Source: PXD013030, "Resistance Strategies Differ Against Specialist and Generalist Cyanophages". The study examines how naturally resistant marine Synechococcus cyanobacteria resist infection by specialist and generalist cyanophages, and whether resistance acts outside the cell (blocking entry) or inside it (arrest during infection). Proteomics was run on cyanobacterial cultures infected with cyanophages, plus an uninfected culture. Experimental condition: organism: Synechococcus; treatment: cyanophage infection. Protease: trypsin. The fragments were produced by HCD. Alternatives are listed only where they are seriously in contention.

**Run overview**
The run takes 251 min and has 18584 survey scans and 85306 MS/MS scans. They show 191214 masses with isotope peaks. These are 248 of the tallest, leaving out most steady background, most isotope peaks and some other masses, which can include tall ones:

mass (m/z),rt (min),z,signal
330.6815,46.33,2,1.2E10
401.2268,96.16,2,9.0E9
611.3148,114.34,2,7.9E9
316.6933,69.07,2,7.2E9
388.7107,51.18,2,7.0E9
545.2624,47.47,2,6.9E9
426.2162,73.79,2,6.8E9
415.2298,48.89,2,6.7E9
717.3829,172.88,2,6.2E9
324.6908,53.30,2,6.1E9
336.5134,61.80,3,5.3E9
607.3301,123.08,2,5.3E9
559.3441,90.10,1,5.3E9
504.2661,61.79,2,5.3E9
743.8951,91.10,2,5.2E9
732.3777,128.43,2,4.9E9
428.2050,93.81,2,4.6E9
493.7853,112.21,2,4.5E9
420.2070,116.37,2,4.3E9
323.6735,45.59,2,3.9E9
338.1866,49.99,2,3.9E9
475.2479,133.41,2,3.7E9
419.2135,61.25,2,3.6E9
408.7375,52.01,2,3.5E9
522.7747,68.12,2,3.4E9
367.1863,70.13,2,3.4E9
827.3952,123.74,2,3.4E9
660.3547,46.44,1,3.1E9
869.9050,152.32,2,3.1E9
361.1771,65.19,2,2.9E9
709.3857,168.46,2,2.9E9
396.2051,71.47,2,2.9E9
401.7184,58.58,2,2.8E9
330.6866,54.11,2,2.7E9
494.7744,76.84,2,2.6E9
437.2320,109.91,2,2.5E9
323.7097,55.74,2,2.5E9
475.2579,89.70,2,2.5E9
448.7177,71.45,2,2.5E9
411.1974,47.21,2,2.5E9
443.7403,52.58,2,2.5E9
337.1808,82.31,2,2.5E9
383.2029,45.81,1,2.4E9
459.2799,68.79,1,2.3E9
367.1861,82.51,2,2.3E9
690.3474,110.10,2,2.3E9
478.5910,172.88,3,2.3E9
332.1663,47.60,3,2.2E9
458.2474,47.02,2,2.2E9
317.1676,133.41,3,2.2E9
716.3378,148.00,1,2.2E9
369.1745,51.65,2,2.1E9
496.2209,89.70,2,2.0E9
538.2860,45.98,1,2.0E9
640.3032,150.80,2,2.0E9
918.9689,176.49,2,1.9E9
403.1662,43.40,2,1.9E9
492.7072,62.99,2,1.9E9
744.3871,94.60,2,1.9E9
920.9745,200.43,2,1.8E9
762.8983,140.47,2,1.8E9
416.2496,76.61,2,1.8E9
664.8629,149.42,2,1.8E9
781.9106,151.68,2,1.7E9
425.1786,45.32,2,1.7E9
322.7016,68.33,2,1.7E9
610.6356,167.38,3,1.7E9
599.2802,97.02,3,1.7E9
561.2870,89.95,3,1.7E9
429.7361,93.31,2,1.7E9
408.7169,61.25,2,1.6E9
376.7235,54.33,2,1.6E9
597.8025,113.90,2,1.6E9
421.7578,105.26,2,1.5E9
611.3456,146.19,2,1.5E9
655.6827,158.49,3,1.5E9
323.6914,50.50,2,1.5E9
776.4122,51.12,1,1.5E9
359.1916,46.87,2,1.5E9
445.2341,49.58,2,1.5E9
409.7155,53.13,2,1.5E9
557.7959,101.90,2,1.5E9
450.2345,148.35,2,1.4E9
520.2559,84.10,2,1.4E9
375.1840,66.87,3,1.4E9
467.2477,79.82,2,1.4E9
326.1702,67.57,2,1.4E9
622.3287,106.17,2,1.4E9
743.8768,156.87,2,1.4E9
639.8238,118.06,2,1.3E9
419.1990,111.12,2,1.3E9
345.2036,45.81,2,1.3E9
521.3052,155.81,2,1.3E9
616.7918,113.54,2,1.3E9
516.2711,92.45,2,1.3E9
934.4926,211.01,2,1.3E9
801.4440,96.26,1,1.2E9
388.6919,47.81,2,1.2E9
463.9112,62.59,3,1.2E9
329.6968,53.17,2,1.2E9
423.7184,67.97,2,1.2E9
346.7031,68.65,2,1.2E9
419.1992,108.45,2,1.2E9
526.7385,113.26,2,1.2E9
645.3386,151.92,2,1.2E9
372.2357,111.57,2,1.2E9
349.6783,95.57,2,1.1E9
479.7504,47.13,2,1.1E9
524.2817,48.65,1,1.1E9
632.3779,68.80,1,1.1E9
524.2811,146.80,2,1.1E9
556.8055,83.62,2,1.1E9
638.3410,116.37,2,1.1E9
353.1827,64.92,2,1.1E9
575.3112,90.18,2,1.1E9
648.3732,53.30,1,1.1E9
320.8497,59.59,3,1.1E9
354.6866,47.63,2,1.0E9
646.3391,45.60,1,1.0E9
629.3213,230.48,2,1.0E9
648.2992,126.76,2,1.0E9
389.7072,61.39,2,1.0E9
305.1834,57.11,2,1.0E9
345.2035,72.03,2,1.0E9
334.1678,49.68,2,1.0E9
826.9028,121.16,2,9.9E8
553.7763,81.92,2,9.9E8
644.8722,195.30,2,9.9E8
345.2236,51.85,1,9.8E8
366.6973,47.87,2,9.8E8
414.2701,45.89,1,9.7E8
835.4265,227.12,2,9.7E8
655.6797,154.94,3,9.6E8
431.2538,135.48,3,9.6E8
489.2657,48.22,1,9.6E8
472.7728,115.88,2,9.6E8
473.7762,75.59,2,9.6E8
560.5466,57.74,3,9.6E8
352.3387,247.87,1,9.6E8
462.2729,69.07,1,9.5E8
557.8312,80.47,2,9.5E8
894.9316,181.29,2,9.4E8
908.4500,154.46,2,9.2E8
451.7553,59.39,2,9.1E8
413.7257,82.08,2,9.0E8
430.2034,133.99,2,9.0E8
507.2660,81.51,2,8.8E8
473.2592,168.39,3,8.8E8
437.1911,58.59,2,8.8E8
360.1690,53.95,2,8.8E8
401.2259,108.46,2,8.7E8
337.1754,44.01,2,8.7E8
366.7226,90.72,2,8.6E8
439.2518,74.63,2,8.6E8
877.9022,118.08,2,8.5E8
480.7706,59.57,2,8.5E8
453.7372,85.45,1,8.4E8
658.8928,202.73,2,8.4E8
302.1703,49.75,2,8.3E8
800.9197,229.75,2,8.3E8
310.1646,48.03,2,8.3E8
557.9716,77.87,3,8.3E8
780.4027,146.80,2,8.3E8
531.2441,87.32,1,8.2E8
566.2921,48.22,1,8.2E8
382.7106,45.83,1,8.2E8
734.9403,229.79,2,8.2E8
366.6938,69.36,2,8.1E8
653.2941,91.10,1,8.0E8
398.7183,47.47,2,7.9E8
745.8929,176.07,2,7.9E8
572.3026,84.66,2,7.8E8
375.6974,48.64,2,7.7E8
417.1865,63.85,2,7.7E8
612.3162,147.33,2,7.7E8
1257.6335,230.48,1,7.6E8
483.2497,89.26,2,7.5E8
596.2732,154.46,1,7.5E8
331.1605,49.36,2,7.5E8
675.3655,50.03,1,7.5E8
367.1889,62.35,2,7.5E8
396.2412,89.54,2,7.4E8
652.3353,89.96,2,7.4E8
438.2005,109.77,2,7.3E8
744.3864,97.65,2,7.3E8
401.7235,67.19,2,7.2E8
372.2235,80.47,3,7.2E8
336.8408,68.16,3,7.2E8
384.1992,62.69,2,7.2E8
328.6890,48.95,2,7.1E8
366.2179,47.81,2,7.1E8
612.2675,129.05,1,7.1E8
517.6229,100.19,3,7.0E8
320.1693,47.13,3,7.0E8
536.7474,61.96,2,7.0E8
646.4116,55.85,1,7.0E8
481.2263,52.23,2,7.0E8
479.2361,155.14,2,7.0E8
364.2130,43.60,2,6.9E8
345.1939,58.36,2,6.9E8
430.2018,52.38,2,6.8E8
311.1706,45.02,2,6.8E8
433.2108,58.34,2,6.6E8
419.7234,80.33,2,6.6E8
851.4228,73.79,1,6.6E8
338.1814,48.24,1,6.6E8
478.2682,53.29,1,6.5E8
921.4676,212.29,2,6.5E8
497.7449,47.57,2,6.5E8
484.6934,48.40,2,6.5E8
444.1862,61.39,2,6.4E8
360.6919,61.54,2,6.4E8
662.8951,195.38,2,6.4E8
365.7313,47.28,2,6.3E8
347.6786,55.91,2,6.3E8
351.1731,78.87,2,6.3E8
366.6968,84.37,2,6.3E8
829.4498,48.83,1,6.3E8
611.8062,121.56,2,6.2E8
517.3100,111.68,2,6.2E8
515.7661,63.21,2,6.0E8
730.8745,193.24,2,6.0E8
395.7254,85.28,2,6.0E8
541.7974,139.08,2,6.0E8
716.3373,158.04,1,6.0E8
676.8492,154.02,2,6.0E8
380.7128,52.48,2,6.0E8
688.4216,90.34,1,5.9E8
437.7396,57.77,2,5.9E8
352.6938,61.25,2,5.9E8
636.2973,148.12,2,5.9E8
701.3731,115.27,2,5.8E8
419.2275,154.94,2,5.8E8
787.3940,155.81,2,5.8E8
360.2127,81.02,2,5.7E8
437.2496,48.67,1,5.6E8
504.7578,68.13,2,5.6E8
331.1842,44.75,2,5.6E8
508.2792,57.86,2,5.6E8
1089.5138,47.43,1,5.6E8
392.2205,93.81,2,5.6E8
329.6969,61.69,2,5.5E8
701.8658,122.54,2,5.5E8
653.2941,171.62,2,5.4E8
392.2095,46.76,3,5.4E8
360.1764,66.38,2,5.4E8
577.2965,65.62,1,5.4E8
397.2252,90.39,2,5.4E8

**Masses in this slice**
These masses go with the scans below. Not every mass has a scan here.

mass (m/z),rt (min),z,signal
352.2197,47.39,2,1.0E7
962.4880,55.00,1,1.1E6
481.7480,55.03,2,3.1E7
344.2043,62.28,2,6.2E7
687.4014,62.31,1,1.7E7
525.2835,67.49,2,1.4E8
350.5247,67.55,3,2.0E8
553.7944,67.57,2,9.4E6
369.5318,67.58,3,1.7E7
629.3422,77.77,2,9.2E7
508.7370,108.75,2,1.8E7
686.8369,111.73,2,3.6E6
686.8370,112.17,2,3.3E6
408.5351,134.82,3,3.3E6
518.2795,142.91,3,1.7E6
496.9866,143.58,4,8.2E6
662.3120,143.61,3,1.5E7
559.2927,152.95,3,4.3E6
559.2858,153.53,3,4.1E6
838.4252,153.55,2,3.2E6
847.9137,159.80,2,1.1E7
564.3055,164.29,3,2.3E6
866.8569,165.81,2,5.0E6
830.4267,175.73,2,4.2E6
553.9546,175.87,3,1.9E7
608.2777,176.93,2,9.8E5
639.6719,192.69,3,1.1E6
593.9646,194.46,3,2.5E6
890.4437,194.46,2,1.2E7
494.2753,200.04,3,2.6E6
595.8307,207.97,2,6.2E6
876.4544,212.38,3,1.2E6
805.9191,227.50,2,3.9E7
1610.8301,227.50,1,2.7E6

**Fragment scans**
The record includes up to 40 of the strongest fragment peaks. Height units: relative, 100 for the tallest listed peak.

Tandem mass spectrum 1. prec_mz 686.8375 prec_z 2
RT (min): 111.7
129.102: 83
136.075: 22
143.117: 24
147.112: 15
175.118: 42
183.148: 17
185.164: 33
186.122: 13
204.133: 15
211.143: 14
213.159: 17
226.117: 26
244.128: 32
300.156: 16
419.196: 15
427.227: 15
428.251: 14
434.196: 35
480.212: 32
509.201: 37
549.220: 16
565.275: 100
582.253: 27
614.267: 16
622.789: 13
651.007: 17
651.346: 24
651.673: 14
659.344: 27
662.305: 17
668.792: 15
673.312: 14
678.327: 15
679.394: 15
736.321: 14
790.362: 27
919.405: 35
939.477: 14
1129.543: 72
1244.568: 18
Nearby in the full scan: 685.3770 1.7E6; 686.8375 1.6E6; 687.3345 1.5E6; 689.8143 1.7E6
First choice: no peptide assigned

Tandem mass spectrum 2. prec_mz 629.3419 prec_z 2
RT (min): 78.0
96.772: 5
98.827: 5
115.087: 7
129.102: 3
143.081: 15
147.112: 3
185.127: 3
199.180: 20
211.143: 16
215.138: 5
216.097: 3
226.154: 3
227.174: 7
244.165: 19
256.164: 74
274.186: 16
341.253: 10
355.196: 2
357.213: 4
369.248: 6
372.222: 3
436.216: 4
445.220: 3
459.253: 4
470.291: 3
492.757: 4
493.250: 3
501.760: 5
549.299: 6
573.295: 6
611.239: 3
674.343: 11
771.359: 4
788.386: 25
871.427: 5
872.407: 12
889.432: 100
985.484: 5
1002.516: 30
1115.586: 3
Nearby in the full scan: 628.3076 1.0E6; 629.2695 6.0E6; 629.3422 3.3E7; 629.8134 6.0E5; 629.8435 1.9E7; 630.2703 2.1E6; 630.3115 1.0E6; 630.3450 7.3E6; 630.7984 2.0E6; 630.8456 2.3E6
First choice: AALITNTNSQPK
Match confidence: very high, 99%
Labelled peaks: 147.112 -> y1 | 244.165 -> y2 | 372.222 -> y3 | 459.253 -> y4 | 573.295 -> y5 | 674.343 -> y6 | 788.386 -> y7 | 889.432 -> y8 | 445.220 -> y8^2 | 1002.516 -> y9 | 501.760 -> y9^2 | 143.081 -> b2 | 256.164 -> b3 | 369.248 -> b4 | 470.291 -> b5 | 129.102 -> y1-H2O | 226.154 -> y2-H2O | 355.196 -> y3-NH3 | 771.359 -> y7-NH3 | 871.427 -> y8-H2O | 872.407 -> y8-NH3 | 436.216 -> y8-H2O^2 | 985.484 -> y9-NH3 | 492.757 -> y9-H2O^2 | 493.250 -> y9-NH3^2 | 549.299 -> y10-H2O^2 | 115.087 -> a2 | 341.253 -> a4 | 185.127 -> internal-AL | 199.180 -> internal-LI-CO | 215.138 -> internal-IT | 216.097 -> internal-TN | 227.174 -> internal-LI

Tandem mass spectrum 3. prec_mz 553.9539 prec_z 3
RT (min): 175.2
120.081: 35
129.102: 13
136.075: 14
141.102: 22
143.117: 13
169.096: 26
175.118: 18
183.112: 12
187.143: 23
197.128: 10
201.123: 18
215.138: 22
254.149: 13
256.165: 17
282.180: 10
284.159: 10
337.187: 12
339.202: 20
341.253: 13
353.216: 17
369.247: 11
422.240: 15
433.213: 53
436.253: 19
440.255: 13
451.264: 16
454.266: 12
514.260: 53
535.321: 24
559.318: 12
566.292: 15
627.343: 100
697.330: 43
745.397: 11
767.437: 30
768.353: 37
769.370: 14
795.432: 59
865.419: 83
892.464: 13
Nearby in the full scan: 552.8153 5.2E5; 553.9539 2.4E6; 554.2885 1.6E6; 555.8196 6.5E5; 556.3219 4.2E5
First choice: RLEDLPAPAMDYLR
Match confidence: very high, 99%
Labelled peaks: 175.118 -> y1 | 451.264 -> y3 | 566.292 -> y4 | 697.330 -> y5 | 865.419 -> y7 | 433.213 -> y7^2 | 514.260 -> b4 | 627.343 -> b5 | 795.432 -> b7 | 767.437 -> a7 | 141.102 -> internal-PA-CO | 169.096 -> internal-PA | 282.180 -> internal-LPA | 337.187 -> internal-PAPA | 136.075 -> immonium Y

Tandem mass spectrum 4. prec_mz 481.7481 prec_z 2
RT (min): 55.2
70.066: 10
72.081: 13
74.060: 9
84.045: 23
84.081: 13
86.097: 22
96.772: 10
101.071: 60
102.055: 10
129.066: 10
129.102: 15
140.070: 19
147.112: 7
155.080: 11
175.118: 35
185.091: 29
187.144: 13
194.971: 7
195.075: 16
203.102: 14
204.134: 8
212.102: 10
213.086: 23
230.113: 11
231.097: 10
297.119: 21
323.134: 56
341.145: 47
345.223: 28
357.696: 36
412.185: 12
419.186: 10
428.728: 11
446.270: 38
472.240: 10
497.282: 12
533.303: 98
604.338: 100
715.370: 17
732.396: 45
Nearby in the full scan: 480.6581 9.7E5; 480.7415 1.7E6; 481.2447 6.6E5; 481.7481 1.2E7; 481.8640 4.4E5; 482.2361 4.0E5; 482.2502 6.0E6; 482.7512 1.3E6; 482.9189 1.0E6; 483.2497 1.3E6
First choice: ETQASTGLR
Match confidence: very high, 99%
Labelled peaks: 175.118 -> y1 | 345.223 -> y3 | 446.270 -> y4 | 533.303 -> y5 | 604.338 -> y6 | 732.396 -> y7 | 231.097 -> b2 | 715.370 -> y7-NH3 | 357.696 -> y7-H2O^2 | 213.086 -> b2-H2O | 341.145 -> b3-H2O | 412.185 -> b4-H2O | 102.055 -> a1 | 203.102 -> a2 | 212.102 -> internal-TQ-H2O | 230.113 -> internal-TQ | 74.060 -> immonium T | 84.045 -> immonium E-H2O | 86.097 -> immonium L/I | 101.071 -> immonium Q

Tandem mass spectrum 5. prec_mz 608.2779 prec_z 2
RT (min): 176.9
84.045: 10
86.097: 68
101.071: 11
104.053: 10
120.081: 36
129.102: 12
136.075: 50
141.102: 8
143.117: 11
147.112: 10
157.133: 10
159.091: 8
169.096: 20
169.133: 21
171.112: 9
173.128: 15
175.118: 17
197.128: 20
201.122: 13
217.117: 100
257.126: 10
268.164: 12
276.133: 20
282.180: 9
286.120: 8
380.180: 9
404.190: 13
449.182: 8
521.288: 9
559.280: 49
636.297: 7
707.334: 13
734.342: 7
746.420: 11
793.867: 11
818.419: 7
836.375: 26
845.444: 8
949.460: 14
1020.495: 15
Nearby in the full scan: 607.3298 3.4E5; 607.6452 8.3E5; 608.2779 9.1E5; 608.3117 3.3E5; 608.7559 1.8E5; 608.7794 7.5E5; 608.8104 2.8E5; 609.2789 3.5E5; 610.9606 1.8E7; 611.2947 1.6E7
First choice: FQQFPGMYPT
Match confidence: low, 55%
Labelled peaks: 217.117 -> y2 | 380.180 -> y3 | 276.133 -> b2 | 404.190 -> b3 | 836.375 -> b7 | 286.120 -> internal-PGM | 449.182 -> internal-PGMY | 84.045 -> immonium Q-NH3 | 101.071 -> immonium Q | 104.053 -> immonium M | 120.081 -> immonium F | 136.075 -> immonium Y

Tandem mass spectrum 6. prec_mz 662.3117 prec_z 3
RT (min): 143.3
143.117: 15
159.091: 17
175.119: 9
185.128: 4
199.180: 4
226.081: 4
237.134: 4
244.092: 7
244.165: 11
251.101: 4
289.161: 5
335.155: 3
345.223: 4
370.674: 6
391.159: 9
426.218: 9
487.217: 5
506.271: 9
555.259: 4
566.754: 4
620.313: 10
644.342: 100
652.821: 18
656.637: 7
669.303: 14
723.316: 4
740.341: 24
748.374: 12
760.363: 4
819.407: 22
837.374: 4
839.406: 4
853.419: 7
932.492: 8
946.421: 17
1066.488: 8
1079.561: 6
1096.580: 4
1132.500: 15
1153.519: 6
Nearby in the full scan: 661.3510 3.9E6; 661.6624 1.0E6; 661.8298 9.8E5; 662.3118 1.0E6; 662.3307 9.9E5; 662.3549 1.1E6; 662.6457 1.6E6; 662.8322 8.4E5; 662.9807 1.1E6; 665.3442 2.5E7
First choice: DYLRPDGEWLANEHGGR
Match confidence: very high, 99%
Labelled peaks: 175.119 -> y1 | 289.161 -> y3 | 426.218 -> y4 | 555.259 -> y5 | 669.303 -> y6 | 335.155 -> y6^2 | 740.341 -> y7 | 370.674 -> y7^2 | 853.419 -> y8 | 760.363 -> b6 | 946.421 -> b8 | 1132.500 -> b9 | 566.754 -> b9^2 | 723.316 -> y7-NH3 | 251.101 -> a2 | 656.637 -> prec-NH3^3 | 159.091 -> immonium W

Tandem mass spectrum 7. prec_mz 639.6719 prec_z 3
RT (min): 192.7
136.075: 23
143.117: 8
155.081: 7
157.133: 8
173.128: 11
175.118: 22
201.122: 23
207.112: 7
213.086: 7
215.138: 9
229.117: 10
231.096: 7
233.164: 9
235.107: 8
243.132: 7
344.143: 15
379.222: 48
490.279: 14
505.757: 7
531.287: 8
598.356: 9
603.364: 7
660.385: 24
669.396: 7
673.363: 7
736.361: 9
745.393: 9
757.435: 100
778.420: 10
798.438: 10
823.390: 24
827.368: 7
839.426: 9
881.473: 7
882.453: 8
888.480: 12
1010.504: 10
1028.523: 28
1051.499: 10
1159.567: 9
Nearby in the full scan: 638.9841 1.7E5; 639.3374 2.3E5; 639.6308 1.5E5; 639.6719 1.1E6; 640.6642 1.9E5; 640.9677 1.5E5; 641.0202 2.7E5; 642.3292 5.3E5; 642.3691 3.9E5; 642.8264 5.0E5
First choice: KELNIAETEMPGLMALR picked at isotope +1
Match confidence: very high, 99%
Labelled peaks: 175.118 -> y1 | 490.279 -> y4 | 603.364 -> y5 | 660.385 -> y6 | 757.435 -> y7 | 379.222 -> y7^2 | 888.480 -> y8 | 598.356 -> b5 | 669.396 -> b6 | 798.438 -> b7 | 1028.523 -> b9 | 1159.567 -> b10 | 881.473 -> b8-H2O | 882.453 -> b8-NH3 | 1010.504 -> b9-H2O | 505.757 -> b9-H2O^2 | 155.081 -> internal-PG | 213.086 -> internal-ET-H2O | 215.138 -> internal-EL-CO | 231.096 -> internal-ET | 243.132 -> internal-EL

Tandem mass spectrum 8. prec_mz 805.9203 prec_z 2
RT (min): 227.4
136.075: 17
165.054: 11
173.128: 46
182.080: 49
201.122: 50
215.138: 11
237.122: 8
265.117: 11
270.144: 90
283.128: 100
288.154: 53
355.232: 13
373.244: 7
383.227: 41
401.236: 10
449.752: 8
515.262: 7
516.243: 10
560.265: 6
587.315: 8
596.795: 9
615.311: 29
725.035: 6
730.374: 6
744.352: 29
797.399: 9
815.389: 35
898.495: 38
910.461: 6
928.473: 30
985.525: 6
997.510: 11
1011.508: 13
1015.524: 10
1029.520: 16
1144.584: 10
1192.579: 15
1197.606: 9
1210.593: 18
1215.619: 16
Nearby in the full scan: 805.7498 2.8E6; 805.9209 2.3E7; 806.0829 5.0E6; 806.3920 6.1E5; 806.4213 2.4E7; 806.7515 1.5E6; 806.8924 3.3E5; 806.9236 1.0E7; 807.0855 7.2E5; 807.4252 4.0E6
First choice: SLSLPTGPYVEALTY
Match confidence: very high, 99%
Labelled peaks: 182.080 -> y1 | 283.128 -> y2 | 1210.593 -> y11 | 201.122 -> b2 | 288.154 -> b3 | 401.236 -> b4 | 1144.584 -> b11 | 1215.619 -> b12 | 265.117 -> y2-H2O | 1192.579 -> y11-H2O | 270.144 -> b3-H2O | 383.227 -> b4-H2O | 1197.606 -> b12-H2O | 173.128 -> a2 | 373.244 -> a4 | 797.399 -> prec-NH3^2 | 215.138 -> internal-LT | 516.243 -> internal-PTGPY | 560.265 -> internal-PYVEA | 615.311 -> internal-PTGPYV | 136.075 -> immonium Y

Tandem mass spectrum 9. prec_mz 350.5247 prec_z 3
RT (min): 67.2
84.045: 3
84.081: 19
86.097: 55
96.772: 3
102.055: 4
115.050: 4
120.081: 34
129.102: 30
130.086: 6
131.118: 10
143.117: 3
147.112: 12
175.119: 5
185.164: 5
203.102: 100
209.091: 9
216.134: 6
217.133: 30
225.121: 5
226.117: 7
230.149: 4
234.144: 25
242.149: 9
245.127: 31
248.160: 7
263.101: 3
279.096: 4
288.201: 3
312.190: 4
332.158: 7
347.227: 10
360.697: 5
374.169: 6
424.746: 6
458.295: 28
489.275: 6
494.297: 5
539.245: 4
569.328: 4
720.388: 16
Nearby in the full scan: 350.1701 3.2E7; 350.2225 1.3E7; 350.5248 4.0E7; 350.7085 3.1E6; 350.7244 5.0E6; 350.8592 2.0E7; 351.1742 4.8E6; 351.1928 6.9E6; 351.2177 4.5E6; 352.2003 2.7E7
First choice: SNKPEFISK
Match confidence: very high, 99%
Labelled peaks: 147.112 -> y1 | 234.144 -> y2 | 347.227 -> y3 | 494.297 -> y4 | 720.388 -> y6 | 360.697 -> y6^2 | 424.746 -> y7^2 | 129.102 -> y1-H2O | 130.086 -> y1-NH3 | 216.134 -> y2-H2O | 539.245 -> b5-NH3 | 374.169 -> internal-PEF | 84.045 -> immonium E-H2O | 84.081 -> immonium K-NH3 | 86.097 -> immonium L/I | 102.055 -> immonium E | 120.081 -> immonium F

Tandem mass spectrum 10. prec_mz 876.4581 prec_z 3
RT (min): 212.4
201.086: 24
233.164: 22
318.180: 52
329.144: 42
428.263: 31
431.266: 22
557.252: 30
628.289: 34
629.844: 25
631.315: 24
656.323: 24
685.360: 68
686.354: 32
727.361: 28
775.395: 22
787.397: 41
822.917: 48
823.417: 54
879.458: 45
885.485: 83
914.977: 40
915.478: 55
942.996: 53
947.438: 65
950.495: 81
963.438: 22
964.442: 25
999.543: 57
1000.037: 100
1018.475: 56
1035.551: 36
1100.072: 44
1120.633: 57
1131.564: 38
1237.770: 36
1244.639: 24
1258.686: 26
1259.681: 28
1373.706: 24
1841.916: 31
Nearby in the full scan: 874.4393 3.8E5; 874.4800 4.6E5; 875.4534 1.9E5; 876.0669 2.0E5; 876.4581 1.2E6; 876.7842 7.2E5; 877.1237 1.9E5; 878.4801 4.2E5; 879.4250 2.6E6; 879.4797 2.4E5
First choice: DGEIVLRYISYALLAGDASVLDDR picked at isotope +3
Match confidence: high, 85%
Labelled peaks: 775.395 -> y7 | 947.438 -> y9 | 1018.475 -> y10 | 1131.564 -> y11 | 1244.639 -> y12 | 1841.916 -> y17

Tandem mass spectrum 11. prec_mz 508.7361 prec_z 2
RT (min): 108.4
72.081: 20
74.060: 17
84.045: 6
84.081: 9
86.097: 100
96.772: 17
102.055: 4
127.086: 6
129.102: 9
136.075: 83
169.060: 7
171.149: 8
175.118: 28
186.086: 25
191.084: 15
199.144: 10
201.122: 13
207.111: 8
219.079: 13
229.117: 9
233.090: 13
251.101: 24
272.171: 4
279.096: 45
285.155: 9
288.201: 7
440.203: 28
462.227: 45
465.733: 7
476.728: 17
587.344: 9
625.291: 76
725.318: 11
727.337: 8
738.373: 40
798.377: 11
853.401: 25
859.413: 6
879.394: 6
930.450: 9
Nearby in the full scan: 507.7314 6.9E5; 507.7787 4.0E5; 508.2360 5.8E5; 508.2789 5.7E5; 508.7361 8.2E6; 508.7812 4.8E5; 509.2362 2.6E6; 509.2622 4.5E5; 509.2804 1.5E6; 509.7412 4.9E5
First choice: YDIYSAER
Match confidence: very high, 99%
Labelled peaks: 175.118 -> y1 | 462.227 -> y4 | 625.291 -> y5 | 738.373 -> y6 | 853.401 -> y7 | 279.096 -> b2 | 251.101 -> a2 | 201.122 -> internal-DI-CO | 229.117 -> internal-DI | 84.045 -> immonium E-H2O | 86.097 -> immonium L/I | 102.055 -> immonium E | 136.075 -> immonium Y

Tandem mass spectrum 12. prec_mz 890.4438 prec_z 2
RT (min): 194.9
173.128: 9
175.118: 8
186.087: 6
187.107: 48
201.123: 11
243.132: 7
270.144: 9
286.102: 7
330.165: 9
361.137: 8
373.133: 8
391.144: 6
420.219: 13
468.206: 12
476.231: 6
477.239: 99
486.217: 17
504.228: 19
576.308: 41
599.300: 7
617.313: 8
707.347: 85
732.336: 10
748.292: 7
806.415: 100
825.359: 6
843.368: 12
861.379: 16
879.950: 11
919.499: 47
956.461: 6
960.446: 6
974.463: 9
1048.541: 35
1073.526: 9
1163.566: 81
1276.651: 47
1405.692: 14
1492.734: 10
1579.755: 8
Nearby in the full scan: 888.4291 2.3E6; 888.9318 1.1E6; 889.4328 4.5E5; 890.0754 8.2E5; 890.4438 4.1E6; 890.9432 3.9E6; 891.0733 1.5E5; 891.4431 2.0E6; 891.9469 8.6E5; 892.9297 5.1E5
First choice: LSSSELDEIVMVGGSTR
Match confidence: very high, 99%
Labelled peaks: 175.118 -> y1 | 420.219 -> y4 | 477.239 -> y5 | 576.308 -> y6 | 707.347 -> y7 | 806.415 -> y8 | 919.499 -> y9 | 1048.541 -> y10 | 1163.566 -> y11 | 1276.651 -> y12 | 1405.692 -> y13 | 1492.734 -> y14 | 1579.755 -> y15 | 201.123 -> b2 | 504.228 -> b5 | 617.313 -> b6 | 732.336 -> b7 | 861.379 -> b8 | 974.463 -> b9 | 1073.526 -> b10 | 270.144 -> b3-H2O | 486.217 -> b5-H2O | 599.300 -> b6-H2O | 843.368 -> b8-H2O | 956.461 -> b9-H2O | 173.128 -> a2 | 476.231 -> a5 | 243.132 -> internal-EL | 330.165 -> internal-SEL | 391.144 -> internal-SSSE

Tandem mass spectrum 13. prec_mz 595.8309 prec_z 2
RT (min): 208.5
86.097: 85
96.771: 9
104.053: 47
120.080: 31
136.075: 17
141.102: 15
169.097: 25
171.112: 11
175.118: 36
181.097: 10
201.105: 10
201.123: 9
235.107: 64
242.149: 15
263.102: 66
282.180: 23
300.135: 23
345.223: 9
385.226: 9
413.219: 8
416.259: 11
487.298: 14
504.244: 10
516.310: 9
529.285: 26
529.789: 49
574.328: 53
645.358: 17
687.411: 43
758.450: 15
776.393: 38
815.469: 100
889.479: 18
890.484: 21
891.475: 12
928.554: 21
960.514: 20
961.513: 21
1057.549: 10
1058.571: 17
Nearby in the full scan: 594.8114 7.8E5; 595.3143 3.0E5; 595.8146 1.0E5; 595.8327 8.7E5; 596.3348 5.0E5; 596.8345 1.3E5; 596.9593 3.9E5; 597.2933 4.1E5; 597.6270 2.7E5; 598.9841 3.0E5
First choice: DFLGALSAAAVR
Match confidence: very high, 99%
Labelled peaks: 175.118 -> y1 | 345.223 -> y3 | 416.259 -> y4 | 487.298 -> y5 | 574.328 -> y6 | 687.411 -> y7 | 758.450 -> y8 | 815.469 -> y9 | 928.554 -> y10 | 263.102 -> b2 | 504.244 -> b5 | 235.107 -> a2 | 171.112 -> internal-LG | 201.123 -> internal-LS | 242.149 -> internal-LGA | 86.097 -> immonium L/I | 120.080 -> immonium F

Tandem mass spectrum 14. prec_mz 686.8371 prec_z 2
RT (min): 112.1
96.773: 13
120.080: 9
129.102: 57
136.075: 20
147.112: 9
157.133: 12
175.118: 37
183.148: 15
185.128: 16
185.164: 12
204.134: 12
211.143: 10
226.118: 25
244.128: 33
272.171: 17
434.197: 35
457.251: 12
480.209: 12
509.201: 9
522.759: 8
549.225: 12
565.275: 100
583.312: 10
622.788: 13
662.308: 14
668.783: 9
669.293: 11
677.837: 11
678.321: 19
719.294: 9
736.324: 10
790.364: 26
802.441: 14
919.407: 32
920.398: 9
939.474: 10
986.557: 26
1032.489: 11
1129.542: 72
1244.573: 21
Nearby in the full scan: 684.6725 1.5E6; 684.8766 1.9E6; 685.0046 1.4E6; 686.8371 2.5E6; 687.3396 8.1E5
First choice: unknown

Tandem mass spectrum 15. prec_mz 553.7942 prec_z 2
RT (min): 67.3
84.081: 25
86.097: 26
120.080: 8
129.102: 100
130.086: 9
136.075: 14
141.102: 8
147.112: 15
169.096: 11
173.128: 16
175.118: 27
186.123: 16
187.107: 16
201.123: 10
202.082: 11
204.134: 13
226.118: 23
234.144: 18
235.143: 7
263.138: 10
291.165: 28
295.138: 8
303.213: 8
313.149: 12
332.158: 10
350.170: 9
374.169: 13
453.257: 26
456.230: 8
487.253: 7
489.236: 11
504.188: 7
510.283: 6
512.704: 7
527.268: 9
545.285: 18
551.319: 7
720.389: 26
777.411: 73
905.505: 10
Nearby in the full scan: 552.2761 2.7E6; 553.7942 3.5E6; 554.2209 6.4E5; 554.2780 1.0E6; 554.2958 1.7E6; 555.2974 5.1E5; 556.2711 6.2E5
Relative to scan 9, this peptide measures about 57.02 Da heavier. Shifted by that mass, divided by the ion's charge: scan 9's y1 to 204.134, y2 to 291.165, y4 to 551.319, y6 to 777.411, y7^2 to 453.257.
First choice: SNKPEFISK[+57.0215]
Match confidence: low, 55%
Next best: SNKPE[+57.0215]FISK [very low, 10%]
The site of the modification is ambiguous.
Labelled peaks for the first candidate: 204.134 -> y1 | 291.165 -> y2 | 551.319 -> y4 | 777.411 -> y6 | 905.505 -> y7 | 453.257 -> y7^2 | 510.283 -> y8^2 | 202.082 -> b2 | 186.123 -> y1-H2O | 187.107 -> y1-NH3 | 313.149 -> b3-NH3 | 545.285 -> prec-NH3^2 | 374.169 -> internal-PEF | 487.253 -> internal-PEFI | 84.081 -> immonium K-NH3 | 86.097 -> immonium L/I | 120.080 -> immonium F

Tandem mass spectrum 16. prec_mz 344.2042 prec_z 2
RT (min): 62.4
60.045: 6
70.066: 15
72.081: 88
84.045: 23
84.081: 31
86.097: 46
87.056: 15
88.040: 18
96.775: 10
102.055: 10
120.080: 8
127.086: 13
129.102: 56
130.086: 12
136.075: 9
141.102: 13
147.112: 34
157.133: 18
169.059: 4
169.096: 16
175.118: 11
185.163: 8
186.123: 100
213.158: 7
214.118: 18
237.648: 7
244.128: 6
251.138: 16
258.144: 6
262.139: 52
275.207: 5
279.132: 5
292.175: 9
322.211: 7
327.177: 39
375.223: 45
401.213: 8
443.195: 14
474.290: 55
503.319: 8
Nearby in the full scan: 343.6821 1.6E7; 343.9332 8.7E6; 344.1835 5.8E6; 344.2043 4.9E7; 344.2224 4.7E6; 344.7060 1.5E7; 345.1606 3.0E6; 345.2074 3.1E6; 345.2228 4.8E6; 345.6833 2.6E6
First choice: LAAGLDK
Match confidence: high, 85%
Labelled peaks: 147.112 -> y1 | 262.139 -> y2 | 375.223 -> y3 | 129.102 -> y1-H2O | 130.086 -> y1-NH3 | 244.128 -> y2-H2O | 157.133 -> a2 | 84.081 -> immonium K-NH3 | 86.097 -> immonium L/I | 88.040 -> immonium D

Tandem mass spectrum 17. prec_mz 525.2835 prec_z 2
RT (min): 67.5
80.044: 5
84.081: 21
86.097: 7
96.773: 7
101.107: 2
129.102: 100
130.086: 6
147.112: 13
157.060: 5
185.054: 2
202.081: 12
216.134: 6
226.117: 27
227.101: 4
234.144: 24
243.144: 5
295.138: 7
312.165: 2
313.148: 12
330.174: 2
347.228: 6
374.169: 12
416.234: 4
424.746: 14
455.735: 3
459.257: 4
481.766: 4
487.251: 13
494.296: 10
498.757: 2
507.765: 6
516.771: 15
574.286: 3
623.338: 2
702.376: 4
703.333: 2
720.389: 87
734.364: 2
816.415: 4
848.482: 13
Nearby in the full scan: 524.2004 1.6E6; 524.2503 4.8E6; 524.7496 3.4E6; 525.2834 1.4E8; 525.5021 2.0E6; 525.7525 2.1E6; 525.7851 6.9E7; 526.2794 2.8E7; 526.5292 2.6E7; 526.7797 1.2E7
The same neutral mass as scan 9, in a different charge state and at about the same time. The peaks in common include scan 9's y1, y2, y3, y4, y6 and y7^2.
First choice: SNKPEFISK
Match confidence: very high, 99%
Labelled peaks: 147.112 -> y1 | 234.144 -> y2 | 347.228 -> y3 | 494.296 -> y4 | 623.338 -> y5 | 720.389 -> y6 | 848.482 -> y7 | 424.746 -> y7^2 | 481.766 -> y8^2 | 202.081 -> b2 | 330.174 -> b3 | 703.333 -> b6 | 816.415 -> b7 | 129.102 -> y1-H2O | 130.086 -> y1-NH3 | 216.134 -> y2-H2O | 702.376 -> y6-H2O | 416.234 -> y7-NH3^2 | 185.054 -> b2-NH3 | 312.165 -> b3-H2O | 313.148 -> b3-NH3 | 516.771 -> prec-NH3^2 | 227.101 -> internal-PE | 243.144 -> internal-NK | 374.169 -> internal-PEF | 487.251 -> internal-PEFI | 574.286 -> internal-PEFIS | 84.081 -> immonium K-NH3 | 86.097 -> immonium L/I | 101.107 -> immonium K

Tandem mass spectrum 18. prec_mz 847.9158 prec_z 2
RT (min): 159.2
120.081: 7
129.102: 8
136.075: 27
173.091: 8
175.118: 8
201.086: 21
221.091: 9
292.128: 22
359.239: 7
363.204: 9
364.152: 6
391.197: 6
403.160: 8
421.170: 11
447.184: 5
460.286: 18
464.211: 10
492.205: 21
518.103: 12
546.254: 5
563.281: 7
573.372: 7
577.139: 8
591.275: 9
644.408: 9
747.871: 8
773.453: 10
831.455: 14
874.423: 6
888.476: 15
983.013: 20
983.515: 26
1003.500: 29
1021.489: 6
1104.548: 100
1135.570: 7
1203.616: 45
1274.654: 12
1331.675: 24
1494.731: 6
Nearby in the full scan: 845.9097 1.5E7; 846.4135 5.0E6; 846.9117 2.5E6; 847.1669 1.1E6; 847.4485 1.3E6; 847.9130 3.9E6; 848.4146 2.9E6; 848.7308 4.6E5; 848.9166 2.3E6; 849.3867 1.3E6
First choice: AEYGAVTDDEAITALR
Match confidence: very high, 99%
Labelled peaks: 175.118 -> y1 | 359.239 -> y3 | 460.286 -> y4 | 573.372 -> y5 | 644.408 -> y6 | 773.453 -> y7 | 888.476 -> y8 | 1003.500 -> y9 | 1104.548 -> y10 | 1203.616 -> y11 | 1274.654 -> y12 | 1331.675 -> y13 | 1494.731 -> y14 | 747.871 -> y14^2 | 201.086 -> b2 | 364.152 -> b3 | 421.170 -> b4 | 492.205 -> b5 | 591.275 -> b6 | 403.160 -> b4-H2O | 173.091 -> a2 | 464.211 -> a5 | 563.281 -> a6 | 221.091 -> internal-YG | 292.128 -> internal-YGA | 391.197 -> internal-YGAV | 136.075 -> immonium Y

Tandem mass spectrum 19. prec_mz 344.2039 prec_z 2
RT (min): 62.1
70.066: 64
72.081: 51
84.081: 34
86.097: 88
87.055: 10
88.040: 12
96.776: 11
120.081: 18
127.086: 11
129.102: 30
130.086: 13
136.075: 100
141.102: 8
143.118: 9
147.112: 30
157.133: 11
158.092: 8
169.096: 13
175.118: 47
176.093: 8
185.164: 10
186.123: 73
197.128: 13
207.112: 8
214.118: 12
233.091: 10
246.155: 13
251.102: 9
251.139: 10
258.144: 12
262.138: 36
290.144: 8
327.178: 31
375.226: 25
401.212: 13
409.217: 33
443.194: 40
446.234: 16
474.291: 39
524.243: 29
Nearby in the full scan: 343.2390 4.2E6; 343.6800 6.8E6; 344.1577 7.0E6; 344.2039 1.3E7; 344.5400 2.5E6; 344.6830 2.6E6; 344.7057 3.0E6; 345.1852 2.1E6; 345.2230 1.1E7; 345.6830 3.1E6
The same precursor as scan 16 and at about the same time. Recurring here: scan 16's y1, y2 and y3.
First choice: LAAGLDK
Match confidence: high, 95%
Labelled peaks: 147.112 -> y1 | 262.138 -> y2 | 375.226 -> y3 | 129.102 -> y1-H2O | 130.086 -> y1-NH3 | 157.133 -> a2 | 84.081 -> immonium K-NH3 | 86.097 -> immonium L/I | 88.040 -> immonium D

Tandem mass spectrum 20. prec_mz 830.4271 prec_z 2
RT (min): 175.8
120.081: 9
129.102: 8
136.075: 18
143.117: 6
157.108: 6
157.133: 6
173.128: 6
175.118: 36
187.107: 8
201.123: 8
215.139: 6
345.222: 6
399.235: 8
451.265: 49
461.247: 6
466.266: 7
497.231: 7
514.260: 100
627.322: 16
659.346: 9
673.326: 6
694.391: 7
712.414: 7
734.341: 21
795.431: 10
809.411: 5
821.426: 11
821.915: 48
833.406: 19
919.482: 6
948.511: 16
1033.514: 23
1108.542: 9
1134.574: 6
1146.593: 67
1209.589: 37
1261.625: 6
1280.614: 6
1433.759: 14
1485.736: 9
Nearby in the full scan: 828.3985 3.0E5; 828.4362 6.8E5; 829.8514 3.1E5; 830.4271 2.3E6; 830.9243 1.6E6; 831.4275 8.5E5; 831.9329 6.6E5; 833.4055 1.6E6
The same neutral mass as scan 3, in a different charge state. The peaks in common include that scan's b4, b7, y1 and y3.
First choice: RLEDLPAPAMDYLR
Match confidence: high, 90%
Labelled peaks: 175.118 -> y1 | 451.265 -> y3 | 1033.514 -> y9 | 1146.593 -> y10 | 1261.625 -> y11 | 399.235 -> b3 | 514.260 -> b4 | 795.431 -> b7 | 1209.589 -> b11 | 1485.736 -> b13 | 157.108 -> y1-H2O | 497.231 -> b4-NH3 | 821.426 -> prec-H2O^2 | 821.915 -> prec-NH3^2 | 136.075 -> immonium Y

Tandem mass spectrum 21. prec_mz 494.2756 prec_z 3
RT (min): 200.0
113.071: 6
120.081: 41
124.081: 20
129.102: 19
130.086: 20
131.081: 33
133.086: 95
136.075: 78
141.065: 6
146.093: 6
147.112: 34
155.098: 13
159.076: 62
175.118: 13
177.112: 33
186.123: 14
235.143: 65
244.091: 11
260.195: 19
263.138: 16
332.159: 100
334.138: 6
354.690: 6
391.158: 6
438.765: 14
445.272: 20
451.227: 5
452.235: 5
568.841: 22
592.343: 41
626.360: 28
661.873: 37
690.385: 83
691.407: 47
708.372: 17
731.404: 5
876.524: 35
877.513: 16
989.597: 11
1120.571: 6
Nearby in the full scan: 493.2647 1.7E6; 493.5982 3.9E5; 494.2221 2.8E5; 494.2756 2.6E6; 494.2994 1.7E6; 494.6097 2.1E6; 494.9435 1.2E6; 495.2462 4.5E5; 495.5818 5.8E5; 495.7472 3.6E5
First choice: TGADFLK[+57.0215]VFGQIK
Match confidence: high, 90%
Labelled peaks: 147.112 -> y1 | 260.195 -> y2 | 445.272 -> y4 | 592.343 -> y5 | 691.407 -> y6 | 876.524 -> y7 | 438.765 -> y7^2 | 989.597 -> y8 | 568.841 -> y9^2 | 626.360 -> y10^2 | 661.873 -> y11^2 | 690.385 -> y12^2 | 159.076 -> b2 | 129.102 -> y1-H2O | 130.086 -> y1-NH3 | 141.065 -> b2-H2O | 131.081 -> a2 | 244.091 -> internal-GAD | 334.138 -> internal-ADF | 391.158 -> internal-GADF | 120.081 -> immonium F

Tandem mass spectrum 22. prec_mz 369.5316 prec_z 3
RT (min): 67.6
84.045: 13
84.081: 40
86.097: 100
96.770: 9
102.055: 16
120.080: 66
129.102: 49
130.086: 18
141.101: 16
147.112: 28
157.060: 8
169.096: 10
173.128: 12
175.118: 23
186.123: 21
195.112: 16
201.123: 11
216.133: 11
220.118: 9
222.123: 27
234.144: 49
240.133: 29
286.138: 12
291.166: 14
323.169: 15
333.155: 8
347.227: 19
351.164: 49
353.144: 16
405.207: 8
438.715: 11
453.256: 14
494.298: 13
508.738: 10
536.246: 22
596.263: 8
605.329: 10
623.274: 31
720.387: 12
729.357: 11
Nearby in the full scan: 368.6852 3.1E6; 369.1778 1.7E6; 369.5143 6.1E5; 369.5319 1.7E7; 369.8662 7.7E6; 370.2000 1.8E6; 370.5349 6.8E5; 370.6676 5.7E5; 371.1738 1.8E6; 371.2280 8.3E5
Relative to scan 17, this peptide measures about 57.02 Da heavier. Recurring here: scan 17's y1, y2, y3, y4 and y6. Moved by the same mass, divided by the ion's charge: scan 17's y7^2 to 453.256.
First choice: SNK[+57.0215]PEFISK
Match confidence: moderate, 80%
Next best: [+57.0215]-SNKPEFISK [very low, 10%]
The site of the modification is ambiguous.
Labelled peaks for the first candidate: 147.112 -> y1 | 234.144 -> y2 | 347.227 -> y3 | 494.298 -> y4 | 720.387 -> y6 | 453.256 -> y7^2 | 129.102 -> y1-H2O | 130.086 -> y1-NH3 | 216.133 -> y2-H2O | 605.329 -> y5-H2O | 596.263 -> b5-NH3 | 173.128 -> internal-IS-CO | 201.123 -> internal-IS | 84.045 -> immonium E-H2O | 84.081 -> immonium K-NH3 | 86.097 -> immonium L/I | 102.055 -> immonium E | 120.080 -> immonium F

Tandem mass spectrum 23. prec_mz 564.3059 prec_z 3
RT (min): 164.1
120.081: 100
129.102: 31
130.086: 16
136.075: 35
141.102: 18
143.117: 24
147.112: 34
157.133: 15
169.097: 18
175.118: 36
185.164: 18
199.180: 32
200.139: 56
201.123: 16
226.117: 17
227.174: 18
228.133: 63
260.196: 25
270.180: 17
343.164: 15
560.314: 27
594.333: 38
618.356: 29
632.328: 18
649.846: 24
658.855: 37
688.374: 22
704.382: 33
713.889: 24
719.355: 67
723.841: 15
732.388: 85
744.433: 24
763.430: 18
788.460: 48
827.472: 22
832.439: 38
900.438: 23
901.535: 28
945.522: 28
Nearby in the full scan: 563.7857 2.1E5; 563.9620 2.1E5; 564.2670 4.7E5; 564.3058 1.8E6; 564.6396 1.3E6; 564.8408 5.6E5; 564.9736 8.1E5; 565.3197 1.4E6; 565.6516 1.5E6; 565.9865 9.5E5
First choice: GGLFEGK[+57.0215]LLSQDEIK
Match confidence: moderate, 70%
Labelled peaks: 147.112 -> y1 | 260.196 -> y2 | 632.328 -> y5 | 719.355 -> y6 | 832.439 -> y7 | 945.522 -> y8 | 658.855 -> y11^2 | 732.388 -> y12^2 | 228.133 -> b3 | 129.102 -> y1-H2O | 130.086 -> y1-NH3 | 649.846 -> y11-H2O^2 | 200.139 -> a3 | 199.180 -> internal-LL-CO | 201.123 -> internal-LS | 227.174 -> internal-LL | 120.081 -> immonium F

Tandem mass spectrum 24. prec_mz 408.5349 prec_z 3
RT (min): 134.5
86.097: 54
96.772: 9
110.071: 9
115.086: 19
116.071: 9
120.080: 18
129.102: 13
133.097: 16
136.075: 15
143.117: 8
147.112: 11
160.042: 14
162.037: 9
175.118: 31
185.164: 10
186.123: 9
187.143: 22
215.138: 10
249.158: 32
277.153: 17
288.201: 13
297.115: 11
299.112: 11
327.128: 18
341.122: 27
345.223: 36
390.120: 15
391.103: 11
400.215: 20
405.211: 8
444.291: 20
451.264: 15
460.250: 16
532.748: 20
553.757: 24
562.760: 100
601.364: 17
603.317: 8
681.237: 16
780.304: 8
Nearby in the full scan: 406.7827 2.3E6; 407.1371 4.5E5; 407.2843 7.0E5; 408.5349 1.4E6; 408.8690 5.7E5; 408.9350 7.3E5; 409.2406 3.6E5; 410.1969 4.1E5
First choice: VGEEVEVVGIR, carrying a calcium ion in place of two protons (+37.947 Da) at an undetermined site
Match confidence: high, 90%
Labelled peaks: 175.118 -> y1 | 288.201 -> y2 | 345.223 -> y3 | 444.291 -> y4 | 405.211 -> y7^2 | 562.760 -> y10^2 | 681.237 -> b6 | 780.304 -> b7 | 553.757 -> y10-H2O^2 | 129.102 -> a2 | 86.097 -> immonium L/I

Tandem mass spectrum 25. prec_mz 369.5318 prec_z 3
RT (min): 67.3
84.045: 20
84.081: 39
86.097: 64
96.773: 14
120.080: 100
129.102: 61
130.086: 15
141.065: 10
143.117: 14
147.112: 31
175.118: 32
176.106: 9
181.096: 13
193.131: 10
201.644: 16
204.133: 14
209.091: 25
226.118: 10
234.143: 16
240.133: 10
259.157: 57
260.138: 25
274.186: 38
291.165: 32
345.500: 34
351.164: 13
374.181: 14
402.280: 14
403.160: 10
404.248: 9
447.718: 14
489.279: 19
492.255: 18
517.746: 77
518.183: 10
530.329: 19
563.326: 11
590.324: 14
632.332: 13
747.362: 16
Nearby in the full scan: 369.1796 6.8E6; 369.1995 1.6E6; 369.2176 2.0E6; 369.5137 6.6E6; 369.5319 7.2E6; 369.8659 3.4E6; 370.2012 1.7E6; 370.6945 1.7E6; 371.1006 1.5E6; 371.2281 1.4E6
First choice: SNK[+57.0215]PEFISK
Match confidence: very low, 20%
Next best: SNKPE[+57.0215]FISK [very low, 10%]
The site of the modification is ambiguous.
Labelled peaks for the first candidate: 147.112 -> y1 | 234.143 -> y2 | 129.102 -> y1-H2O | 130.086 -> y1-NH3 | 84.045 -> immonium E-H2O | 84.081 -> immonium K-NH3 | 86.097 -> immonium L/I | 120.080 -> immonium F

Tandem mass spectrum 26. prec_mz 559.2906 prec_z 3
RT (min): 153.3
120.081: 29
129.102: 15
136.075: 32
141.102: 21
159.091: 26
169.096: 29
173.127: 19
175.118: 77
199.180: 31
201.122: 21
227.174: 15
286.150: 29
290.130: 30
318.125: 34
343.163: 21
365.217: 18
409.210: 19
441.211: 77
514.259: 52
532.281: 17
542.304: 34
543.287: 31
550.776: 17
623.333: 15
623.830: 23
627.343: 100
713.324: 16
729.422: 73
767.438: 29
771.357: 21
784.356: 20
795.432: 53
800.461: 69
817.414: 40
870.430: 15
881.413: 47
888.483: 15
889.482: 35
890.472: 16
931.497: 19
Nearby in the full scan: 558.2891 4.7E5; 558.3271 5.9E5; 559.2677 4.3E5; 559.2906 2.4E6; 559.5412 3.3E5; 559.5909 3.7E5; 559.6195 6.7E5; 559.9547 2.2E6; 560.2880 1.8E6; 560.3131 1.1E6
Relative to scan 3, this peptide measures about 16.01 Da heavier. Recurring here: that scan's b4, b5, b7 and y1. Moved by the same mass, divided by the ion's charge: scan 3's y5 to 713.324, y7 to 881.413, y7^2 to 441.211.
First choice: RLEDLPAPAM[+15.9949]DYLR
Match confidence: high, 90%
Labelled peaks: 175.118 -> y1 | 713.324 -> y5 | 784.356 -> y6 | 881.413 -> y7 | 441.211 -> y7^2 | 514.259 -> b4 | 627.343 -> b5 | 795.432 -> b7 | 817.414 -> y7-CH4SO | 409.210 -> y7-CH4SO^2 | 767.438 -> a7 | 136.075 -> immonium Y

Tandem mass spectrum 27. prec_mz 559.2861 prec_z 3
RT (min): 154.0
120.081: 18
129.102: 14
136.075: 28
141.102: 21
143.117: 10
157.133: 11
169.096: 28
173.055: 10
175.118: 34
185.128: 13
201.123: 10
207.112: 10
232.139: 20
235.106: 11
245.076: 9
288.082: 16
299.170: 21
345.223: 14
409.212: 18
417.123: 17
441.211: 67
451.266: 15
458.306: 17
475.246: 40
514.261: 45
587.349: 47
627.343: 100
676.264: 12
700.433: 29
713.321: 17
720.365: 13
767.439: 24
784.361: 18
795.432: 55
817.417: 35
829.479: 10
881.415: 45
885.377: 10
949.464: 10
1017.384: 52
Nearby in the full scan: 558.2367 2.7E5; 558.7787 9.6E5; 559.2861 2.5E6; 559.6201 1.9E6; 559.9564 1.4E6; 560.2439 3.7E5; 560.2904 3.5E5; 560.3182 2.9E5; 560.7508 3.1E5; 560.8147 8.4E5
Same precursor as scan 26. The peaks in common include scan 26's b4, b5, b7, y1, y5, y6, y7 and y7^2.
First choice: RLEDLPAPAM[+15.9949]DYLR
Match confidence: very high, 99%
Labelled peaks: 175.118 -> y1 | 451.266 -> y3 | 713.321 -> y5 | 784.361 -> y6 | 881.415 -> y7 | 441.211 -> y7^2 | 514.261 -> b4 | 627.343 -> b5 | 795.432 -> b7 | 720.365 -> y6-CH4SO | 817.417 -> y7-CH4SO | 409.212 -> y7-CH4SO^2 | 767.439 -> a7 | 141.102 -> internal-PA-CO | 169.096 -> internal-PA | 245.076 -> internal-ED | 136.075 -> immonium Y

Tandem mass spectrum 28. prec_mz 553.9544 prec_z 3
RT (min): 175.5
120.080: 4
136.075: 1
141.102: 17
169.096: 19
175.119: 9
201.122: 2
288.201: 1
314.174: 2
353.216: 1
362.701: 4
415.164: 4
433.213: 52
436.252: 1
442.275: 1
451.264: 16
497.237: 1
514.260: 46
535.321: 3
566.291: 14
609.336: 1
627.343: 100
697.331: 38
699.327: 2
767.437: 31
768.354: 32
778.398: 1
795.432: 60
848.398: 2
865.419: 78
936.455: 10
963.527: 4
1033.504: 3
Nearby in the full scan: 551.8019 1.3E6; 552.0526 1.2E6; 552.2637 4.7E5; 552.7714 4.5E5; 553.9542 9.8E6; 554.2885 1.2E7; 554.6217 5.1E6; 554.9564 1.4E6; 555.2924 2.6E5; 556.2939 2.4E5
The same precursor as scan 3 and at about the same time. Shared peaks include that scan's b5, b7, y1, y3, y4, y5, y7 and y7^2.
First choice: RLEDLPAPAMDYLR
Match confidence: very high, 99%
Labelled peaks: 175.119 -> y1 | 288.201 -> y2 | 451.264 -> y3 | 566.291 -> y4 | 697.331 -> y5 | 865.419 -> y7 | 433.213 -> y7^2 | 936.455 -> y8 | 1033.504 -> y9 | 514.260 -> b4 | 627.343 -> b5 | 314.174 -> b5^2 | 362.701 -> b6^2 | 795.432 -> b7 | 963.527 -> b9 | 848.398 -> y7-NH3 | 497.237 -> b4-NH3 | 609.336 -> b5-H2O | 767.437 -> a7 | 141.102 -> internal-PA-CO | 169.096 -> internal-PA | 415.164 -> internal-PAMD | 136.075 -> immonium Y

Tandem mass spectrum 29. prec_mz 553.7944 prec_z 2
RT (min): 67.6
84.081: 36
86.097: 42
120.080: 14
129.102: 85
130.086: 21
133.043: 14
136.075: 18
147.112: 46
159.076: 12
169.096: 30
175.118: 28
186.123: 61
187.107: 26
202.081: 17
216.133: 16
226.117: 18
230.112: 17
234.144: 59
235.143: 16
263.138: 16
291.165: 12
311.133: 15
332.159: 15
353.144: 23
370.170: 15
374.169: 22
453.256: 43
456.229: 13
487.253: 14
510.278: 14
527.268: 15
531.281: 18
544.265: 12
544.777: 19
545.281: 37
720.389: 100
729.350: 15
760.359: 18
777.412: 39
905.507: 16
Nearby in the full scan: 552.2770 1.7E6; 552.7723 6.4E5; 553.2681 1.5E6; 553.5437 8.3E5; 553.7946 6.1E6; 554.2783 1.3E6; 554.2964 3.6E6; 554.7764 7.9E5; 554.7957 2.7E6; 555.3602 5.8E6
Against scan 17, this peptide measures about 57.02 Da heavier. Shared peaks include scan 17's b2, y1, y2 and y6. Shifted by that mass, divided by the ion's charge: that scan's b6 to 760.359, y7 to 905.507, y7^2 to 453.256, y8^2 to 510.278.
First choice: SNK[+57.0215]PEFISK
Match confidence: moderate, 70%
Labelled peaks: 147.112 -> y1 | 234.144 -> y2 | 720.389 -> y6 | 905.507 -> y7 | 453.256 -> y7^2 | 510.278 -> y8^2 | 202.081 -> b2 | 760.359 -> b6 | 129.102 -> y1-H2O | 130.086 -> y1-NH3 | 216.133 -> y2-H2O | 370.170 -> b3-NH3 | 545.281 -> prec-NH3^2 | 374.169 -> internal-PEF | 487.253 -> internal-PEFI | 84.081 -> immonium K-NH3 | 86.097 -> immonium L/I | 120.080 -> immonium F

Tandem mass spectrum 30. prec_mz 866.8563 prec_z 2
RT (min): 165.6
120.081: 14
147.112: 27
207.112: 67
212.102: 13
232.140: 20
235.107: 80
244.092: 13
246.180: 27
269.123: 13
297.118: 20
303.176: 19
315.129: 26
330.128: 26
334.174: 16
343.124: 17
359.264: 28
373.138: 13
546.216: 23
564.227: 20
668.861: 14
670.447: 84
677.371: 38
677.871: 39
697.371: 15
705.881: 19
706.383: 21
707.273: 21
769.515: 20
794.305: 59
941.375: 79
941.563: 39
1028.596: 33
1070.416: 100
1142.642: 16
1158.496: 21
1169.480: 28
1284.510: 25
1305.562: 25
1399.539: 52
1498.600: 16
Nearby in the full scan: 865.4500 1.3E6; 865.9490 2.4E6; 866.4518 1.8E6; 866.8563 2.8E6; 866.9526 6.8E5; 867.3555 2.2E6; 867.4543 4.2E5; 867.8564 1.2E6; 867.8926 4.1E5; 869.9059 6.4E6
First choice: SFVDDVEFSC[+57.0215]EDAGR
Match confidence: very high, 99%
Labelled peaks: 232.140 -> y2 | 303.176 -> y3 | 707.273 -> y6 | 794.305 -> y7 | 941.375 -> y8 | 1070.416 -> y9 | 1169.480 -> y10 | 1284.510 -> y11 | 1399.539 -> y12 | 1498.600 -> y13 | 235.107 -> b2 | 334.174 -> b3 | 564.227 -> b5 | 546.216 -> b5-H2O | 207.112 -> a2 | 244.092 -> internal-DAG | 330.128 -> internal-VDD | 120.081 -> immonium F

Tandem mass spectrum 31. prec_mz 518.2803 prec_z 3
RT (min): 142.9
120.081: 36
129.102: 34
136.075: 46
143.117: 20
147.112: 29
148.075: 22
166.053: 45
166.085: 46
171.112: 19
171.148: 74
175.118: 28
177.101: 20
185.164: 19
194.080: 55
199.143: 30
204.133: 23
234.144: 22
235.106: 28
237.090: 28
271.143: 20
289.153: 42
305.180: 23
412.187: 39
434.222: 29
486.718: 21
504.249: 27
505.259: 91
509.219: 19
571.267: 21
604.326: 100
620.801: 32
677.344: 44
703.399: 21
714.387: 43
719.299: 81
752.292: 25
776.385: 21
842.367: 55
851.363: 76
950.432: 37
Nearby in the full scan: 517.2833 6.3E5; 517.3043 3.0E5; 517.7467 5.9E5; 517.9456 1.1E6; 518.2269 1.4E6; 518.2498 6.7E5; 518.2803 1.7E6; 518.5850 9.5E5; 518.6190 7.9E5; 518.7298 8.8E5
First choice: VVIVNNHWQGMVR picked at isotope +1
Match confidence: high, 85%
Labelled peaks: 175.118 -> y1 | 776.385 -> y6 | 571.267 -> y9^2 | 620.801 -> y10^2 | 677.344 -> y11^2 | 199.143 -> b2 | 171.148 -> a2

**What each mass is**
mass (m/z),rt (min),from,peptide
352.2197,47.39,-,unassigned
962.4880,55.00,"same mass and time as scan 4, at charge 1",ETQASTGLR
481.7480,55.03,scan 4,ETQASTGLR
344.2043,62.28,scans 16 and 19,LAAGLDK
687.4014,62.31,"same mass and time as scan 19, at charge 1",LAAGLDK
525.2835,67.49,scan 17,SNKPEFISK
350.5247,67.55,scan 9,SNKPEFISK
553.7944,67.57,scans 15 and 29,SNK[+57.0215]PEFISK (uncertain)
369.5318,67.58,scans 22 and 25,SNK[+57.0215]PEFISK (site uncertain)
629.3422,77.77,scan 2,AALITNTNSQPK
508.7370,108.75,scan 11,YDIYSAER
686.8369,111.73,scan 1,unassigned
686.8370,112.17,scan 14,unassigned
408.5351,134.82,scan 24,VGEEVEVVGIR with a calcium ion in place of two protons (+37.947 Da) (unlocalised)
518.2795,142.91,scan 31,VVIVNNHWQGMVR picked at isotope +1
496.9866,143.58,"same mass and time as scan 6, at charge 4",DYLRPDGEWLANEHGGR
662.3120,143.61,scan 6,DYLRPDGEWLANEHGGR
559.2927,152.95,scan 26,RLEDLPAPAM[+15.9949]DYLR
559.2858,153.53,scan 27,RLEDLPAPAM[+15.9949]DYLR
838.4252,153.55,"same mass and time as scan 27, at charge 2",RLEDLPAPAM[+15.9949]DYLR
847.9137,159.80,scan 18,AEYGAVTDDEAITALR
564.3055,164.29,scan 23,GGLFEGK[+57.0215]LLSQDEIK (uncertain)
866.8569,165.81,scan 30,SFVDDVEFSC[+57.0215]EDAGR
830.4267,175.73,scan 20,RLEDLPAPAMDYLR
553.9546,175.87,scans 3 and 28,RLEDLPAPAMDYLR
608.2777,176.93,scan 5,FQQFPGMYPT (uncertain)
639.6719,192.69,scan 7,KELNIAETEMPGLMALR picked at isotope +1
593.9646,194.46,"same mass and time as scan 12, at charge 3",LSSSELDEIVMVGGSTR
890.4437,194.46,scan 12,LSSSELDEIVMVGGSTR
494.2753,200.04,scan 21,TGADFLK[+57.0215]VFGQIK
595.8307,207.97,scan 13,DFLGALSAAAVR
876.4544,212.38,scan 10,DGEIVLRYISYALLAGDASVLDDR picked at isotope +3
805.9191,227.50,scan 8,SLSLPTGPYVEALTY
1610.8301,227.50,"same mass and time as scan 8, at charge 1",SLSLPTGPYVEALTY